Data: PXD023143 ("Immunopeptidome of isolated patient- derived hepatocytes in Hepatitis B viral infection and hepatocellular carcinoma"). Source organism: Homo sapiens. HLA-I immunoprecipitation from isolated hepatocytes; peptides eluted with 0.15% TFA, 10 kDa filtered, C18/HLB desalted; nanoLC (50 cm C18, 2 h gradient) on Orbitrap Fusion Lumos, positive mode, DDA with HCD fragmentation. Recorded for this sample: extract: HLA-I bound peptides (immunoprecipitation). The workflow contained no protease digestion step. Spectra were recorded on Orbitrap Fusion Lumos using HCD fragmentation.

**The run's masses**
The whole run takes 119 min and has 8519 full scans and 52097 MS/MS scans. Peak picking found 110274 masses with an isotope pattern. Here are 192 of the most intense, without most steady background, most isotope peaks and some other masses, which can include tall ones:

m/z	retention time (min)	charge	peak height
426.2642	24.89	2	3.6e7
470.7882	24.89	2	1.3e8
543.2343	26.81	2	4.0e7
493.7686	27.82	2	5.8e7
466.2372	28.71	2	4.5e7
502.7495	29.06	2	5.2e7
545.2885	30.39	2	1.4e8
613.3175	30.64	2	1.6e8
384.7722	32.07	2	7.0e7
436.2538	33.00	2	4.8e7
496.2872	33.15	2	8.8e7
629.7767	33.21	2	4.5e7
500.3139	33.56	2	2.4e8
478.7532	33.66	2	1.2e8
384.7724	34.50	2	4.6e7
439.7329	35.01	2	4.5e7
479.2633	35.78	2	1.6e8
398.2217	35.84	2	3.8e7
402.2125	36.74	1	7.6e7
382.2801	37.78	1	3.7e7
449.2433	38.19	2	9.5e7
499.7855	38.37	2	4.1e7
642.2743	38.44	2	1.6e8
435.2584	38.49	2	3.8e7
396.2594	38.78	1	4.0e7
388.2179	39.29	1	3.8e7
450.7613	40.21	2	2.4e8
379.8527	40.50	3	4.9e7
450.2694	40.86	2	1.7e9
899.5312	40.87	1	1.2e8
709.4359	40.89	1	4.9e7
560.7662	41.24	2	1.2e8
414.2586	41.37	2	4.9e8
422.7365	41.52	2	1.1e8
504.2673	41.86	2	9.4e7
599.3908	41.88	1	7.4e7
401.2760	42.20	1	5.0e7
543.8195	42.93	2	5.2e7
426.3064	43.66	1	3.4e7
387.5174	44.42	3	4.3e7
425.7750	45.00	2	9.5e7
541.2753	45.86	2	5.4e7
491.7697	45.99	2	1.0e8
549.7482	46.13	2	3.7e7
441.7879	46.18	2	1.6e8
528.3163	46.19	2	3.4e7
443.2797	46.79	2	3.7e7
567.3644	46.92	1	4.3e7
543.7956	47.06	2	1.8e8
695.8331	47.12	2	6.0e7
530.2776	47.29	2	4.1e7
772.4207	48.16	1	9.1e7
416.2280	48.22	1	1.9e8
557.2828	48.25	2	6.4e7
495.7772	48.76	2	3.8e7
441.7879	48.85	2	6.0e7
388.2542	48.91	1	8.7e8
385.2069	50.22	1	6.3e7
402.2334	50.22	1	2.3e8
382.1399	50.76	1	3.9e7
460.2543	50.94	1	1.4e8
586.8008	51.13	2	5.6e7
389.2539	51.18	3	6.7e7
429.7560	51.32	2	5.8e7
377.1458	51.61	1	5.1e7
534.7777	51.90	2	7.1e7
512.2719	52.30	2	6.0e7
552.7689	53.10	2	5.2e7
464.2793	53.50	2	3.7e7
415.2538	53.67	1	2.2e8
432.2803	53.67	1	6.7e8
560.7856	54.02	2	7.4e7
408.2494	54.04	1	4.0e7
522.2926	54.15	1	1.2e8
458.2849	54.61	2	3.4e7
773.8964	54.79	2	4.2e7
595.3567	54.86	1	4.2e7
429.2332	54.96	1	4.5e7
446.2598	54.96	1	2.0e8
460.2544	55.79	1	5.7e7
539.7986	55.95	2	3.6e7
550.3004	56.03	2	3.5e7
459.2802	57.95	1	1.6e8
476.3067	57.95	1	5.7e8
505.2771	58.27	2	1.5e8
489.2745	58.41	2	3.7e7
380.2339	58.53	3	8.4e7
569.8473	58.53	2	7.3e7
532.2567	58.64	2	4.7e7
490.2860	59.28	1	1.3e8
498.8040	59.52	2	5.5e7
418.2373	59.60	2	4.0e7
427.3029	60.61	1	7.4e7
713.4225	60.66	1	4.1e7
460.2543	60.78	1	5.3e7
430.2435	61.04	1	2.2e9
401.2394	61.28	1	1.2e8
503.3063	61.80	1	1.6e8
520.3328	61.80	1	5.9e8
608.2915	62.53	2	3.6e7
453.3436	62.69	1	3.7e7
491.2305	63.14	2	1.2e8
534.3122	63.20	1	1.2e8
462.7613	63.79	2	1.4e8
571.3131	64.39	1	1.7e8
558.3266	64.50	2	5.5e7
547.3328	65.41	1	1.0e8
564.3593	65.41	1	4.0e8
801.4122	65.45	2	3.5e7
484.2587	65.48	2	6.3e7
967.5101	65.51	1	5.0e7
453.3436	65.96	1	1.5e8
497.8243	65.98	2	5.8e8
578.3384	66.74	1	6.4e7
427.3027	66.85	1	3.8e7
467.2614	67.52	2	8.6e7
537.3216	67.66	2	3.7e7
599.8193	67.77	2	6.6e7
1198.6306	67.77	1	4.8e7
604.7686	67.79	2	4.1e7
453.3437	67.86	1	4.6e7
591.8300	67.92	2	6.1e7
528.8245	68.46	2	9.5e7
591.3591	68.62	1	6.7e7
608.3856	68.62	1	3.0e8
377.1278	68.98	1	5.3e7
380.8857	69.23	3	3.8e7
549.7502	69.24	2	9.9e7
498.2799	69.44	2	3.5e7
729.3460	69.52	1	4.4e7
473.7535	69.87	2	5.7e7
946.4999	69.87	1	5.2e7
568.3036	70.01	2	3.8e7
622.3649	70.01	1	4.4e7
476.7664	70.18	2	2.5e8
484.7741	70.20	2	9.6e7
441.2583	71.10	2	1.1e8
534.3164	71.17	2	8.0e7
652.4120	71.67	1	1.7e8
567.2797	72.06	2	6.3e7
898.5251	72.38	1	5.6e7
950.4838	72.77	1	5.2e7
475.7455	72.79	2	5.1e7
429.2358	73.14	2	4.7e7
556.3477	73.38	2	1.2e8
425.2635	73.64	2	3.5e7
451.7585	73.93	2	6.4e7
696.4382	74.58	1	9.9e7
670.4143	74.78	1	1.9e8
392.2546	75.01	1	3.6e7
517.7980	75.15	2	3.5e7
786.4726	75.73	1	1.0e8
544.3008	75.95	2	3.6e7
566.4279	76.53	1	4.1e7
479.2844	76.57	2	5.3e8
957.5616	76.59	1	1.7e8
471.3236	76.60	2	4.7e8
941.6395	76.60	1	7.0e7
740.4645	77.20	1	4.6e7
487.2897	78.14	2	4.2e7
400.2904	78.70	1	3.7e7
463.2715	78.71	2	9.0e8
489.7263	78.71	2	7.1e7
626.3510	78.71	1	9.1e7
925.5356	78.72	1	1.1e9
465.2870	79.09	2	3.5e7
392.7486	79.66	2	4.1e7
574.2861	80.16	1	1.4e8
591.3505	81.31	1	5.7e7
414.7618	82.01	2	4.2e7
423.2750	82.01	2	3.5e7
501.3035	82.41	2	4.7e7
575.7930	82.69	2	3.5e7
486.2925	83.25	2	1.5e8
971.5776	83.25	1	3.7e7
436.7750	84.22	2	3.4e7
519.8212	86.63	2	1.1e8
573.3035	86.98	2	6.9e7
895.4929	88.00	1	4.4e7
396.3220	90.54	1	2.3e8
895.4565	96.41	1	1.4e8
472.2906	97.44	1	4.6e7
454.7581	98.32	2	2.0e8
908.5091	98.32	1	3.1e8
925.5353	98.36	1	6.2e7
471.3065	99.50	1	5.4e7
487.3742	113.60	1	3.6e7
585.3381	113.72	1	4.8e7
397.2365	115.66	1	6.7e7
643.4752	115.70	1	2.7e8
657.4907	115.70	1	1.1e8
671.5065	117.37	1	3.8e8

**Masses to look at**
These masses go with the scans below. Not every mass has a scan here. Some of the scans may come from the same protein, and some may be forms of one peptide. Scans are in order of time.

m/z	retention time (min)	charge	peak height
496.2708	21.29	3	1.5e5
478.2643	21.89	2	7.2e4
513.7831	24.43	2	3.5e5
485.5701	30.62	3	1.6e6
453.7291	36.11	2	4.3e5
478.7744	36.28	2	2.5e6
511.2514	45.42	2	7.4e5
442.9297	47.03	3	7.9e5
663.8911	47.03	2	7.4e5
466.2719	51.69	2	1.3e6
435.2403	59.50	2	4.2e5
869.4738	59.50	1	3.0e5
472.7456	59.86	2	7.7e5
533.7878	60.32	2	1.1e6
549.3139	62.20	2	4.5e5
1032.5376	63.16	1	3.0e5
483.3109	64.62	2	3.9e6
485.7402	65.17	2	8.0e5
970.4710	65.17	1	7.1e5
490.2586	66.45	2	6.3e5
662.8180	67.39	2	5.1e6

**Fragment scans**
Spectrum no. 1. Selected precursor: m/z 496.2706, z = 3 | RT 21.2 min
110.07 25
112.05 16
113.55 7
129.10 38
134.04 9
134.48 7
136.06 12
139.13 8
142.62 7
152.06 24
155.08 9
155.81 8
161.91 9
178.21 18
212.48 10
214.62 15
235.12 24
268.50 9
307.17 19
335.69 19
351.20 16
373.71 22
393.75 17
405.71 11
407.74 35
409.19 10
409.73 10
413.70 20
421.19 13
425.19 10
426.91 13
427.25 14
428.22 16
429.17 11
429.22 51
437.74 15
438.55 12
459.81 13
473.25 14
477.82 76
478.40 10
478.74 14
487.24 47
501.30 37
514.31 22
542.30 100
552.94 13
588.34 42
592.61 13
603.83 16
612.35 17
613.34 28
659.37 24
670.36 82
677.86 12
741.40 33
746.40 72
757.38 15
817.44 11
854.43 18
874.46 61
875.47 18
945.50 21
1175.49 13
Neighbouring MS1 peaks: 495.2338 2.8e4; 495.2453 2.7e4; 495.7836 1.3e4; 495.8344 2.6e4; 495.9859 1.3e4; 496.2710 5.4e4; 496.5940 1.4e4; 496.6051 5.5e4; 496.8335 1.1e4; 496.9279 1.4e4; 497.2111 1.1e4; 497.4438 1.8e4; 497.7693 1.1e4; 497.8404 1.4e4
Rank 1: RGAGSIAGASASPKEK
Est. probability: 0.99
Protein: Desmoplakin (DSP, P15924)
Peaks accounted for:
y4	501.30
y5	588.34
y6	659.37
y7	746.40
y7++	373.71
y8	817.44
y9	874.46
y9++	437.74
y10	945.50
y10++	473.25
b5	429.22
b6	542.30
b7	613.34
b7++	307.17
b8	670.36
b8++	335.69
b9	741.40
y1-H2O	129.10
b10-H2O++	405.71
a6	514.31

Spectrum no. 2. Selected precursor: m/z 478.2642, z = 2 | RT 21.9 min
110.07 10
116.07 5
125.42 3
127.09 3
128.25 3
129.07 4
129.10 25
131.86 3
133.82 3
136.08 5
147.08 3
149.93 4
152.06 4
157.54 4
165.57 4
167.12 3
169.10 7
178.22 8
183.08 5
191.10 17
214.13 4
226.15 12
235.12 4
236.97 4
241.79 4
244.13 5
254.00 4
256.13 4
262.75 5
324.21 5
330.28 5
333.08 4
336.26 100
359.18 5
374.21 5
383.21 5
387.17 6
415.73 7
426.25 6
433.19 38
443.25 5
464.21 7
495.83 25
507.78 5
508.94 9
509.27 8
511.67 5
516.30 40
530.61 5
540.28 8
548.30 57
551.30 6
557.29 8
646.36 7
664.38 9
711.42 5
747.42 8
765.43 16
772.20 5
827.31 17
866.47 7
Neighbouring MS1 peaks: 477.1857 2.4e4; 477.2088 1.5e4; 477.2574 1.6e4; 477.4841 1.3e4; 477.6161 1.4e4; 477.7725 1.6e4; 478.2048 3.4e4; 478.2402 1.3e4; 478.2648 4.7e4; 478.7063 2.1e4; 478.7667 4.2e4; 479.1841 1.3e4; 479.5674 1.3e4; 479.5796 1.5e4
Rank 1: KPHTSLTTA
Est. probability: 0.99
Protein: Phosphatidylinositol-binding clathrin assembly protein (PICALM, Q13492)
Peaks accounted for:
y2	191.10
b2	226.15
b5	551.30
b6	664.38
b7	765.43
b7++	383.21
b8	866.47
b6-H2O	646.36
b7-H2O	747.42
b7-H2O++	374.21
Imm-H	110.07

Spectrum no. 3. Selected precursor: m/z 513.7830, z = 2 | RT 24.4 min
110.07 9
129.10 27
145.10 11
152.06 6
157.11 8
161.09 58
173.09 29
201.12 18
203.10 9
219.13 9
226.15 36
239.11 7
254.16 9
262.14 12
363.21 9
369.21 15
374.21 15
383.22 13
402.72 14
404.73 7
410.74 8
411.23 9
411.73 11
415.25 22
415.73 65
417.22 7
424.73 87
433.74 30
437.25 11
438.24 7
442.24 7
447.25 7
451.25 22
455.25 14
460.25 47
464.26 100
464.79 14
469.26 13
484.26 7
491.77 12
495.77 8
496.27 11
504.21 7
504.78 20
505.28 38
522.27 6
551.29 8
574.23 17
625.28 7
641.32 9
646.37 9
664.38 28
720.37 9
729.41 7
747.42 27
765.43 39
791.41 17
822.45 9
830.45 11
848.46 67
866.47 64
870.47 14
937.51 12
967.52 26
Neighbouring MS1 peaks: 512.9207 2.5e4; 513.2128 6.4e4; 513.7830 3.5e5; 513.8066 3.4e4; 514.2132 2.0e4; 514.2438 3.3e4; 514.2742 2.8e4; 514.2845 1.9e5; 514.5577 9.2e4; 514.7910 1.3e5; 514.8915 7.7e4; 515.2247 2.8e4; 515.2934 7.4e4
Against scan 2, the neutral mass is about 71.04 Da heavier. Recurring here: that scan's b2, b5, b6, b7, b7++ and b8. Moved by the same mass: scan 2's y2 to 262.14 (y3 here).
Rank 1: KPHTSLTTAA
Est. probability: 0.99
Protein: Phosphatidylinositol-binding clathrin assembly protein (PICALM, Q13492)
Peaks accounted for:
y2	161.09
y3	262.14
b2	226.15
b3	363.21
b5	551.29
b6	664.38
b7	765.43
b7++	383.22
b8	866.47
b8++	433.74
b9	937.51
b9++	469.26
b6-H2O	646.37
b7-H2O	747.42
b7-H2O++	374.21
b8-H2O	848.46
b8-H2O++	424.73
b9-H2O++	460.25
precursor-H2O++	504.78
TA-CO internal	145.10
TA internal	173.09
SL internal	201.12
TT internal	203.10
HT internal	239.11
Imm-H	110.07

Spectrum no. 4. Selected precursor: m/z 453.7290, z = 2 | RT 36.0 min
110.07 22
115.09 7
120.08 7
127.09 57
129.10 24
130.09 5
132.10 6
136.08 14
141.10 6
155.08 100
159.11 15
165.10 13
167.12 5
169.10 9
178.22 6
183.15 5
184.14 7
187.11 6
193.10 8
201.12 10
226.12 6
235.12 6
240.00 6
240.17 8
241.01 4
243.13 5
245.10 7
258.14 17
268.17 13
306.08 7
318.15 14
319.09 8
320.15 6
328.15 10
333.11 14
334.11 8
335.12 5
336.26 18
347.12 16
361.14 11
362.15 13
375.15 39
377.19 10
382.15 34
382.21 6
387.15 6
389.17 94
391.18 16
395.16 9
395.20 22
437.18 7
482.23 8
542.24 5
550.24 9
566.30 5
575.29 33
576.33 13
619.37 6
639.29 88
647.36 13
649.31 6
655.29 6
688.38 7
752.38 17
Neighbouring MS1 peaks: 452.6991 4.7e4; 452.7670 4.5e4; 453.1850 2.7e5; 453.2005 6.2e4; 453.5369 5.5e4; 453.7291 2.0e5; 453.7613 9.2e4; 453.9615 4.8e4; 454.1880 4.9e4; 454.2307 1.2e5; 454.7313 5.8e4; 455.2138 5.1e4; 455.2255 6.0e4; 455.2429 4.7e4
Rank 1: GPLPM(ox)HPAA
Est. probability: 0.99
Protein: Nuclear pore complex protein Nup88 (NUP88, Q99567)
Peaks accounted for:
y3	258.14
y4	395.20
y5	542.24
y6	639.29
y6++	320.15
y7	752.38
b2	155.08
b3	268.17
b6	649.31
y4-H2O	377.19
y6-CH4SO	575.29
y7-CH4SO	688.38
a2	127.09
a3	240.17
PM(ox)H internal	382.15
PM(ox)HPA internal	550.24
Imm-H	110.07

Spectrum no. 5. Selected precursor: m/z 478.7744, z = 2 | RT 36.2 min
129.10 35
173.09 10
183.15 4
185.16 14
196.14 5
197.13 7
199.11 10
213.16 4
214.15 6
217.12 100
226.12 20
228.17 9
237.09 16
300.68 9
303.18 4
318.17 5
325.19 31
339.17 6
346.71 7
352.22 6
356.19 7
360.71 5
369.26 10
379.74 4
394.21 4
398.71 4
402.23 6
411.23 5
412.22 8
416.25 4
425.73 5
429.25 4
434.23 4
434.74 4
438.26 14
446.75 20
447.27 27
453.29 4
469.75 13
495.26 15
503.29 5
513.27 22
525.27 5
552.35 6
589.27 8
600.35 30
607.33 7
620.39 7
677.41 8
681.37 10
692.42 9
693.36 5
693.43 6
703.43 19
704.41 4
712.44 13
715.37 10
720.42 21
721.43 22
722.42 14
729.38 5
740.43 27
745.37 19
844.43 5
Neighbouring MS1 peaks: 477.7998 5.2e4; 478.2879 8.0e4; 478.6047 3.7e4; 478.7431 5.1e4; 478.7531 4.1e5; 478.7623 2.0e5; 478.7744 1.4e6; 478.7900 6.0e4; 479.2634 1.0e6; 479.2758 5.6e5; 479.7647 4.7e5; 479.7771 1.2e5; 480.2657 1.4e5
Rank 1: KVPQVSTPT
Est. probability: 0.99
Protein: Albumin (ALB, P02769, Bos taurus), a common contaminant
Peaks accounted for:
y2	217.12
y3	318.17
y7	729.38
b2	228.17
b5	552.35
b7	740.43
y2-H2O	199.11
b7-H2O	722.42
a7	712.44
VPQ internal	325.19
PQVS internal	412.22
PQVST internal	513.27
Looks chimeric with: LVRPPGTM(ox)A, charge 2, m/z 479.26; its peaks: b2 213.16, y2 237.09, b3 369.26, y6 589.27, b6 620.39, b7 721.43, y7 745.37, y8 844.43

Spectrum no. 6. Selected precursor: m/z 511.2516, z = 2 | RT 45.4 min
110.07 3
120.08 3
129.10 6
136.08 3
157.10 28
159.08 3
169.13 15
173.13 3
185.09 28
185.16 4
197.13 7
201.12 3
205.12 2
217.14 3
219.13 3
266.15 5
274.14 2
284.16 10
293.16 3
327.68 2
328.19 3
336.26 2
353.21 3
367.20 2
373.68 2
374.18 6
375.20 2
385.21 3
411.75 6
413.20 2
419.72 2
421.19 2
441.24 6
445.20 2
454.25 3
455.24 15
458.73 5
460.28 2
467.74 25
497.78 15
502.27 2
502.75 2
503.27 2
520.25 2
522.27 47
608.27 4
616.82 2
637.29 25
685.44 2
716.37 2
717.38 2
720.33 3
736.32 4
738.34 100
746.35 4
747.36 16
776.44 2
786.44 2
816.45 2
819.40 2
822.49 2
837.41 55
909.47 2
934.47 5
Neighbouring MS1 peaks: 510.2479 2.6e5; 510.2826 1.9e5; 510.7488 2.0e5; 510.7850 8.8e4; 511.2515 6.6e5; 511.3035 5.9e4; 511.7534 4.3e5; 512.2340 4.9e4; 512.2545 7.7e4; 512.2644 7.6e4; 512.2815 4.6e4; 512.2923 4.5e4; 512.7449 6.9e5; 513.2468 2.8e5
Rank 1: SPVTDFREA
Est. probability: 0.99
Protein: Splicing factor U2AF 35 kDa subunit (U2AF1, Q01081)
Peaks accounted for:
y3	375.20
y4	522.27
y5	637.29
y6	738.34
y7	837.41
y8	934.47
y8++	467.74
b2	185.09
b3	284.16
b4	385.21
y6-H2O	720.33
y7-H2O	819.40
y8-H2O++	458.73
b3-H2O	266.15
b4-H2O	367.20
a2	157.10
PV-CO internal	169.13
VT-CO internal	173.13
PV internal	197.13
VT internal	201.12
PVTD internal	413.20
TDFR internal	520.25
PVTDFR internal	716.37
Imm-F	120.08

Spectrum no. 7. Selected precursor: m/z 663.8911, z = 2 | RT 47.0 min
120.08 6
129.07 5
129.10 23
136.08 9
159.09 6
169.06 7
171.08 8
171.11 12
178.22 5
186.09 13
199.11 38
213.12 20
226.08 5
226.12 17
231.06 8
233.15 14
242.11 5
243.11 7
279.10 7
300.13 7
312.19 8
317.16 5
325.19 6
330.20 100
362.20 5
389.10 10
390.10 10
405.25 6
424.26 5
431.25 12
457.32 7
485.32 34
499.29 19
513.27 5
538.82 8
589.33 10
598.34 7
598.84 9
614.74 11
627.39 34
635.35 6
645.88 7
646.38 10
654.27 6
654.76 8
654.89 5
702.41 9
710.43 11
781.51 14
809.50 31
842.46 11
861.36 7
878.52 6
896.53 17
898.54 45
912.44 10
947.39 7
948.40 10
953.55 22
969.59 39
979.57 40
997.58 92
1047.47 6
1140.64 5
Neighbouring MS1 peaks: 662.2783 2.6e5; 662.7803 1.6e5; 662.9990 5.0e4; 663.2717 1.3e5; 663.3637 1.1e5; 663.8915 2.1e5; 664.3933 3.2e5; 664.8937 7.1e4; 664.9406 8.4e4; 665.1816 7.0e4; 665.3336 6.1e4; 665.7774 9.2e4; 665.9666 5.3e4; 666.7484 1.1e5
Rank 1: TRKVPQVSTPTL
Est. probability: 0.99
Protein: Albumin (ALB, P02769, Bos taurus), a common contaminant
Peaks accounted for:
y2	233.15
y3	330.20
y4	431.25
y8	842.46
b4	485.32
b6	710.43
b7	809.50
b7++	405.25
b8	896.53
b9	997.58
b9++	499.29
b11++	598.34
y3-H2O	312.19
b8-H2O	878.52
b9-H2O	979.57
b10-H2O++	538.82
a4	457.32
a7	781.51
a9	969.59
precursor-H2O++	654.89
TP-CO internal	171.11
TP internal	199.11
PQ internal	226.12
VPQ internal	325.19
VPQV internal	424.26
PQVST internal	513.27
b11++ iso1	598.84

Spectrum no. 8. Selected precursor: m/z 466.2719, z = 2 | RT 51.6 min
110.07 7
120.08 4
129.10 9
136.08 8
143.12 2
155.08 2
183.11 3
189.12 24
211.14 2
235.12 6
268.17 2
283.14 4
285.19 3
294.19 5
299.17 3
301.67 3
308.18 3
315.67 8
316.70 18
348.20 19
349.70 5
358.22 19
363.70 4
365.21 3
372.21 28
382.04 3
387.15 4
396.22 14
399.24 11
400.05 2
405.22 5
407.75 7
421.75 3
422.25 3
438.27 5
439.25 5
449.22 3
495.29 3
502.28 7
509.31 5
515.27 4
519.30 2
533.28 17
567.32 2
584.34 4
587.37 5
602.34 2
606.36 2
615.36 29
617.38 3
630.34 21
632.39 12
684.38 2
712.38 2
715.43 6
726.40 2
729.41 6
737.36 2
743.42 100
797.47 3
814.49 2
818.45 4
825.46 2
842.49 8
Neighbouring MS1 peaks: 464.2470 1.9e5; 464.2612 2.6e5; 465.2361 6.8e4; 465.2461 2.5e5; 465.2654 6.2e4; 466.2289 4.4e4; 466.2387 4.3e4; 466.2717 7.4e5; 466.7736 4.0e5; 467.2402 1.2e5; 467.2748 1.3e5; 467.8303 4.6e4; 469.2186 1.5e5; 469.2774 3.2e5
Rank 1: LPHPGLQVA
Est. probability: 0.99
Protein: Atlastin-3 (ATL3, Q6DD88)
Peaks accounted for:
y2	189.12
y6	584.34
y8	818.45
b2	211.14
b3	348.20
b5	502.28
b6	615.36
b6++	308.18
b7	743.42
b7++	372.21
b8	842.49
b8++	421.75
y3-H2O	299.17
y6-NH3	567.32
b7-NH3	726.40
b7-NH3++	363.70
b8-NH3	825.46
a6	587.37
a7	715.43
a8	814.49
PG internal	155.08
PH internal	235.12
PGL internal	268.17
PGLQ internal	396.22
HPGL internal	405.22
PGLQV internal	495.29
PHPGLQ internal	630.34
Imm-H	110.07
b8++ iso1	422.25

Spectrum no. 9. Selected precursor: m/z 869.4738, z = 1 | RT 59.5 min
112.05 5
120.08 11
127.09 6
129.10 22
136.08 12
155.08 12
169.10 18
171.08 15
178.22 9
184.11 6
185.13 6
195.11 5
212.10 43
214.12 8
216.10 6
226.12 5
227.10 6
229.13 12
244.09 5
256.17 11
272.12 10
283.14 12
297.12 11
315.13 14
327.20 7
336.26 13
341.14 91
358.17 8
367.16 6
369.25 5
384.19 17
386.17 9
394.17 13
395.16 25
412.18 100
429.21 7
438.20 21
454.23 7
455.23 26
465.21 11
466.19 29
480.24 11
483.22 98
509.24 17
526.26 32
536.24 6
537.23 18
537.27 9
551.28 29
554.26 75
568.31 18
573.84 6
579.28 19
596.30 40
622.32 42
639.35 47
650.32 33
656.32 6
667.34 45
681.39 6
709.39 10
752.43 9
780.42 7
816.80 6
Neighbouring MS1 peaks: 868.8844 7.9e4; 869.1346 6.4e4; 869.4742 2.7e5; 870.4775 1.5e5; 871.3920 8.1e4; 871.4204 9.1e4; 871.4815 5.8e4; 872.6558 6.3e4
Rank 1: APNEAALLA
Est. probability: 0.99
Protein: RNA-binding protein 47 (RBM47, A0AV96)
Peaks accounted for:
b2	169.10
b3	283.14
b4	412.18
b5	483.22
b6	554.26
b7	667.34
b8	780.42
y2-H2O	185.13
y4-H2O	369.25
b4-H2O	394.17
b4-NH3	395.16
b5-H2O	465.21
b5-NH3	466.19
b6-H2O	536.24
b6-NH3	537.23
b7-NH3	650.32
a4	384.19
a5	455.23
a6	526.26
a7	639.35
a8	752.43
AAL internal	256.17
EAA internal	272.12
NEA-H2O internal	297.12
NEA internal	315.13
PNE internal	341.14
NEAA internal	386.17
PNEAAL internal	596.30

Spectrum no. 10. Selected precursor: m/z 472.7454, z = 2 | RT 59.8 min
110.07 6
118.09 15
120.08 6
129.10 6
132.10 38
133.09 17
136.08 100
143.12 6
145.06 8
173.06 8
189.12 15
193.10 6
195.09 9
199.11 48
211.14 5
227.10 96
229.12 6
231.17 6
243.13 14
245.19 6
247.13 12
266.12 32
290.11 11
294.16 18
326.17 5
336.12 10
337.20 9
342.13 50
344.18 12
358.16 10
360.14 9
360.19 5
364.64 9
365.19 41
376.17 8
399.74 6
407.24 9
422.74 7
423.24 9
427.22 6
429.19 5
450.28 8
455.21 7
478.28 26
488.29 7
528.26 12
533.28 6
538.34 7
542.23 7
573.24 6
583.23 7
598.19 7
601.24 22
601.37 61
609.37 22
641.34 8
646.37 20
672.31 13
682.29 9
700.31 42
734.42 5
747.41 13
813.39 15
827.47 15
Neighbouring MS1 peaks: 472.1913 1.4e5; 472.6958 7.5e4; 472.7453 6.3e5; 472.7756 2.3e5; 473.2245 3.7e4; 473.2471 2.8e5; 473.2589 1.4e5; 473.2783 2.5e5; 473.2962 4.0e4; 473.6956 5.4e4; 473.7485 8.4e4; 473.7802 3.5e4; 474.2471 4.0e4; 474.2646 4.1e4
Rank 1: DGYAGHVII
Est. probability: 0.99
Protein: PDZ domain-containing protein 8 (PDZD8, Q8NEN9)
Peaks accounted for:
y1	132.10
y2	245.19
y5	538.34
y6	609.37
b2	173.06
b3	336.12
b6	601.24
b7	700.31
b8	813.39
b6-H2O	583.23
b7-H2O	682.29
a2	145.06
a6	573.24
a7	672.31
AGH internal	266.12
GHV internal	294.16
AGHV internal	365.19
GHVI internal	407.24
YAGH internal	429.19
Imm-H	110.07
Imm-Y	136.08

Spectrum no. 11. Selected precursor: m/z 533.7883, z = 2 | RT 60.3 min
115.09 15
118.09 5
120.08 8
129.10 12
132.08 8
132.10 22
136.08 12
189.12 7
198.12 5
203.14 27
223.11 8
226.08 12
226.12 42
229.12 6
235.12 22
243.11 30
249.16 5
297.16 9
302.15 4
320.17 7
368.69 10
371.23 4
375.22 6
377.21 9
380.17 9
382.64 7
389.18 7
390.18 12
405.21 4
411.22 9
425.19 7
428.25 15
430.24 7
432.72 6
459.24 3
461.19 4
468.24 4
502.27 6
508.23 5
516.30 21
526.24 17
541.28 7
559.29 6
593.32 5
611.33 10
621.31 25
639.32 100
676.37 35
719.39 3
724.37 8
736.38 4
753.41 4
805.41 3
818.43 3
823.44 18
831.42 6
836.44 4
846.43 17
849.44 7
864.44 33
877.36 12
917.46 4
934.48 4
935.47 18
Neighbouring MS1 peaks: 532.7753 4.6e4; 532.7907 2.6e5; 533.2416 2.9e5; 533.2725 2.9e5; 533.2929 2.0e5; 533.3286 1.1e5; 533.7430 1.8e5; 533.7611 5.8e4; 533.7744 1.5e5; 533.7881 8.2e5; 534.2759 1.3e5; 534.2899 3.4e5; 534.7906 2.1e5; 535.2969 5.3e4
Rank 1: HPYQLPQAL
Est. probability: 0.99
Protein: Tripeptidyl-peptidase 1 (TPP1, O14773)
Peaks accounted for:
y1	132.10
y2	203.14
y4	428.25
b2	235.12
b4	526.24
b5	639.32
b5++	320.17
b6	736.38
b6++	368.69
b7	864.44
b7++	432.72
b8	935.47
b8++	468.24
y4-NH3	411.22
b3-H2O	380.17
b4-H2O	508.23
b5-H2O	621.31
b7-H2O	846.43
b8-H2O	917.46
b8-H2O++	459.24
a5	611.33
a7	836.44
PQ-CO internal	198.12
PQ internal	226.12
PQA internal	297.16
PYQ internal	389.18
YQL internal	405.21
PYQL internal	502.27
Imm-Y	136.08
Looks chimeric with: NQFPGFKEV, charge 2, m/z 533.27; its peaks: y1 118.09, b2 243.11, y3 375.22, b3 390.18, y6 676.37, y7 823.44

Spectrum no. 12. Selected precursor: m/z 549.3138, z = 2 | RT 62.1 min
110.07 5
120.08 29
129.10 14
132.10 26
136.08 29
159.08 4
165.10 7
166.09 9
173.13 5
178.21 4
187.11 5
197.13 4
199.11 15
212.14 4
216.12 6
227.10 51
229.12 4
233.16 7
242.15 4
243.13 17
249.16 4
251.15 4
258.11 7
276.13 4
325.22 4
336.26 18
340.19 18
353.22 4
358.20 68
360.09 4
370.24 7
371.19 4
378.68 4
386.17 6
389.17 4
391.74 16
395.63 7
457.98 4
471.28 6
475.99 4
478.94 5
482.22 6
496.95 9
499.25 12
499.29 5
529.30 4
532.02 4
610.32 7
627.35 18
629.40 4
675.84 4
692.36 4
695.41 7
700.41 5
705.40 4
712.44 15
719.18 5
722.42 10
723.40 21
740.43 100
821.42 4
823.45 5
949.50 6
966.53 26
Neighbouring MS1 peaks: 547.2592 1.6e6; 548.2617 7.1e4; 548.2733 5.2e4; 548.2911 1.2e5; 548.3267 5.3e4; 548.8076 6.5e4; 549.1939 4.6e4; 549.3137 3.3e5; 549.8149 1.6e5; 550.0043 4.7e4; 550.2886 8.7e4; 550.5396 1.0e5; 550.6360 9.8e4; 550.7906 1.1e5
Rank 1: KLQEQLPEL
Est. probability: 0.99
Protein: Conserved oligomeric Golgi complex subunit 2 (COG2, Q14746)
Peaks accounted for:
y1	132.10
y3	358.20
y4	471.28
b3	370.24
b4	499.29
b5	627.35
b6	740.43
b8	966.53
y2-H2O	243.13
y3-H2O	340.19
b3-NH3	353.22
b5-NH3	610.32
b6-H2O	722.42
b6-NH3	723.40
b8-NH3	949.50
a6	712.44
PE-CO internal	199.11
PE internal	227.10
LQ internal	242.15
QE internal	258.11
LQE internal	371.19
QEQ internal	386.17
LQEQ internal	499.25

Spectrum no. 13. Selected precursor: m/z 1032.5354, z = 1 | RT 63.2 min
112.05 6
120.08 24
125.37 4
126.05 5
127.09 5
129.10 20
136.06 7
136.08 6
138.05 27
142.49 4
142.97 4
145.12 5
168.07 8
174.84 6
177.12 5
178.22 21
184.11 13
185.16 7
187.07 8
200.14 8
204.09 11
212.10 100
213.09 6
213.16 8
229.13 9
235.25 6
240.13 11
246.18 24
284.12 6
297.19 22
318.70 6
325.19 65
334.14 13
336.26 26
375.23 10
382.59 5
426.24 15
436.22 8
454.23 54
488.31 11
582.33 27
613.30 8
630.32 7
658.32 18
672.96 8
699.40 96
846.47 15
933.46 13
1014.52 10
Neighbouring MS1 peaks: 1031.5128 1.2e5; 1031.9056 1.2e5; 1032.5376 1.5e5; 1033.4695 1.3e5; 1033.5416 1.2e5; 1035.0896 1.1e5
Rank 1: DAFPNIEKV
Est. probability: 0.85
Protein: Alpha/beta hydrolase domain-containing protein 17A (ABHD17A, Q96GS6)
Peaks accounted for:
y2	246.18
y3	375.23
y4	488.31
y6	699.40
y7	846.47
b2	187.07
b3	334.14
b6	658.32
a6	630.32
precursor-H2O	1014.52
PNI internal	325.19
PNIE internal	454.23
PNIEK internal	582.33
Imm-F	120.08

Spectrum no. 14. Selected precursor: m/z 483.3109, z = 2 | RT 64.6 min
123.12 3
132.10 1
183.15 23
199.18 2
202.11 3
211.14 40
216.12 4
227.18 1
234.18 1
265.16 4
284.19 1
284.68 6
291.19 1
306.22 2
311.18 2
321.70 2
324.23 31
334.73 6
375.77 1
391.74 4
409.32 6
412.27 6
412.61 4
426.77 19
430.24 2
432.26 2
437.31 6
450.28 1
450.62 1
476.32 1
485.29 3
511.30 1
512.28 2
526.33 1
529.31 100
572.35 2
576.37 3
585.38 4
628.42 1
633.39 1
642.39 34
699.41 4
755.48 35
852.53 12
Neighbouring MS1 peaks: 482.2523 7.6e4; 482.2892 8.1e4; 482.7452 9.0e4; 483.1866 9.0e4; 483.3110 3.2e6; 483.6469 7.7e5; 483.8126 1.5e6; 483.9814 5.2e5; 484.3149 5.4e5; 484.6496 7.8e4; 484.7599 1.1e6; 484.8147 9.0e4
Rank 1: LPLLPGRTV
Est. probability: 0.80
Other contenders: LPILPVGRT, 0.15
Protein: Telomerase protein component 1 (TEP1, Q99973), if the peptide is right
Peaks accounted for (top candidate):
y4	432.26
y5	529.31
y5++	265.16
y6	642.39
y6++	321.70
y7	755.48
y8	852.53
y8++	426.77
b2	211.14
b3	324.23
b4	437.31
y5-H2O	511.30
y5-NH3	512.28
b3-H2O	306.22
a2	183.15
a4	409.32
LL-CO internal	199.18
LL internal	227.18
PGR internal	311.18

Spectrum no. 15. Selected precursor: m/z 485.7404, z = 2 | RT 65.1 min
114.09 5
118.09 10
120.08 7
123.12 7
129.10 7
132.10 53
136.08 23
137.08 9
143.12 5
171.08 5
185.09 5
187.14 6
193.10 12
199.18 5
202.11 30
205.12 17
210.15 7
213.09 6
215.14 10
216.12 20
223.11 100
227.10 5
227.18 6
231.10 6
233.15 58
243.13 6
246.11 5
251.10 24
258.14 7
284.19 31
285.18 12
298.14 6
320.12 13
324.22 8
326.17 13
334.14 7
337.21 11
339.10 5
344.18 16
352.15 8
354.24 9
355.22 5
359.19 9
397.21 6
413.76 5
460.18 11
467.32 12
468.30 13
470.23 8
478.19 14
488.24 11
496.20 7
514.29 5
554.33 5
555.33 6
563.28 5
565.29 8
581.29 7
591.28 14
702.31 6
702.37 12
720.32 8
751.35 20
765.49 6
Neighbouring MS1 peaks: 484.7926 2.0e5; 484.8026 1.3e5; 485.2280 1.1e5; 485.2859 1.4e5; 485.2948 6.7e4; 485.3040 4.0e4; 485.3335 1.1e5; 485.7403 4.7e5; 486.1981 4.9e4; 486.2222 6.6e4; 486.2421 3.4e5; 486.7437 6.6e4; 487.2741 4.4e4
Rank 1: SYTSGLETL
Est. probability: 0.99
Protein: Desmoplakin (DSP, P15924)
Peaks accounted for:
y1	132.10
y2	233.15
b2	251.10
b3	352.15
b5	496.20
y1-H2O	114.09
y2-H2O	215.14
y3-H2O	344.18
y5-H2O	514.29
y7-H2O	702.37
b3-H2O	334.14
b5-H2O	478.19
b6-H2O	591.28
b7-H2O	720.32
a2	223.11
ET-H2O internal	213.09
ET internal	231.10
LE internal	243.13
TSG internal	246.11
SGL internal	258.14
TSGL internal	359.19
Imm-Y	136.08

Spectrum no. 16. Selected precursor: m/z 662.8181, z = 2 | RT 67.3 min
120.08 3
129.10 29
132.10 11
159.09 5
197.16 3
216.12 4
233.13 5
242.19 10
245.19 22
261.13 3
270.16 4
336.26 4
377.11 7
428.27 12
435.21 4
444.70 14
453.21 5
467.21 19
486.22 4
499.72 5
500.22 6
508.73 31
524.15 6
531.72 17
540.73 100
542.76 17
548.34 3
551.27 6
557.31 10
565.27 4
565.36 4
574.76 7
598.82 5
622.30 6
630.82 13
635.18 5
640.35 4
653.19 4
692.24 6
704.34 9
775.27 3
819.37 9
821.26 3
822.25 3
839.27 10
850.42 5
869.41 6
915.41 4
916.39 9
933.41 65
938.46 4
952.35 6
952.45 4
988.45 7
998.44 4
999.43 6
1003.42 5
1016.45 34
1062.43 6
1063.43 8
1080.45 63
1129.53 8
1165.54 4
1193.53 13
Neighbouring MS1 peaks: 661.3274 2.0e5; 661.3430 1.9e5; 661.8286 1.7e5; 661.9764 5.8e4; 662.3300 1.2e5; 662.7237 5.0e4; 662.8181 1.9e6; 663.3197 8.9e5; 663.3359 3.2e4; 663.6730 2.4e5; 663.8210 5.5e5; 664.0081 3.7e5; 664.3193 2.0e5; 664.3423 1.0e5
Rank 1: unknown

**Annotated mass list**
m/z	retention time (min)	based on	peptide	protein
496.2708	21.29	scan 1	RGAGSIAGASASPKEK	DSP
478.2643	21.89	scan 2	KPHTSLTTA	PICALM
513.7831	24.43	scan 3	KPHTSLTTAA	PICALM
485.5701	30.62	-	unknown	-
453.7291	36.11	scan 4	GPLPM(ox)HPAA	NUP88
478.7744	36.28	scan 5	KVPQVSTPT	ALB of Bos taurus, a contaminant
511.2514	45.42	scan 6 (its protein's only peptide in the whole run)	SPVTDFREA	U2AF1 (rests on one peptide)
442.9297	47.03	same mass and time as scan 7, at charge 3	TRKVPQVSTPTL	ALB of Bos taurus, a contaminant
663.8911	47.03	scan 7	TRKVPQVSTPTL	ALB of Bos taurus, a contaminant
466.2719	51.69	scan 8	LPHPGLQVA	ATL3
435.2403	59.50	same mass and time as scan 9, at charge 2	APNEAALLA	RBM47
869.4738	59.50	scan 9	APNEAALLA	RBM47
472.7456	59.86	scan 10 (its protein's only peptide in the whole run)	DGYAGHVII	PDZD8 (rests on one peptide)
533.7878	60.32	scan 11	HPYQLPQAL	TPP1
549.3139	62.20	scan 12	KLQEQLPEL	COG2
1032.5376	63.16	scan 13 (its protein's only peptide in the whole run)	DAFPNIEKV	ABHD17A (rests on one peptide)
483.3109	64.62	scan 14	LPLLPGRTV (uncertain)	TEP1, if the peptide is right
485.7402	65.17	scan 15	SYTSGLETL	DSP
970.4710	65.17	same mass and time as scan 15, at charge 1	SYTSGLETL	DSP
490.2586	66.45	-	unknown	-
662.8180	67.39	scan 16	unknown	-

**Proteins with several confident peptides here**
- Scans 1 and 15: 2 peptides of Desmoplakin (DSP, P15924). These scans cover residues 967-975 and 2013-2028 of its 2871 residues.
- Scans 2 and 3: 2 peptides of Phosphatidylinositol-binding clathrin assembly protein (PICALM, Q13492). These scans cover residues 349-358 of its 652 residues.
- Scans 5 and 7: 2 peptides of Albumin (ALB, P02769, Bos taurus), a common contaminant. These scans cover residues 435-446 of its 607 residues.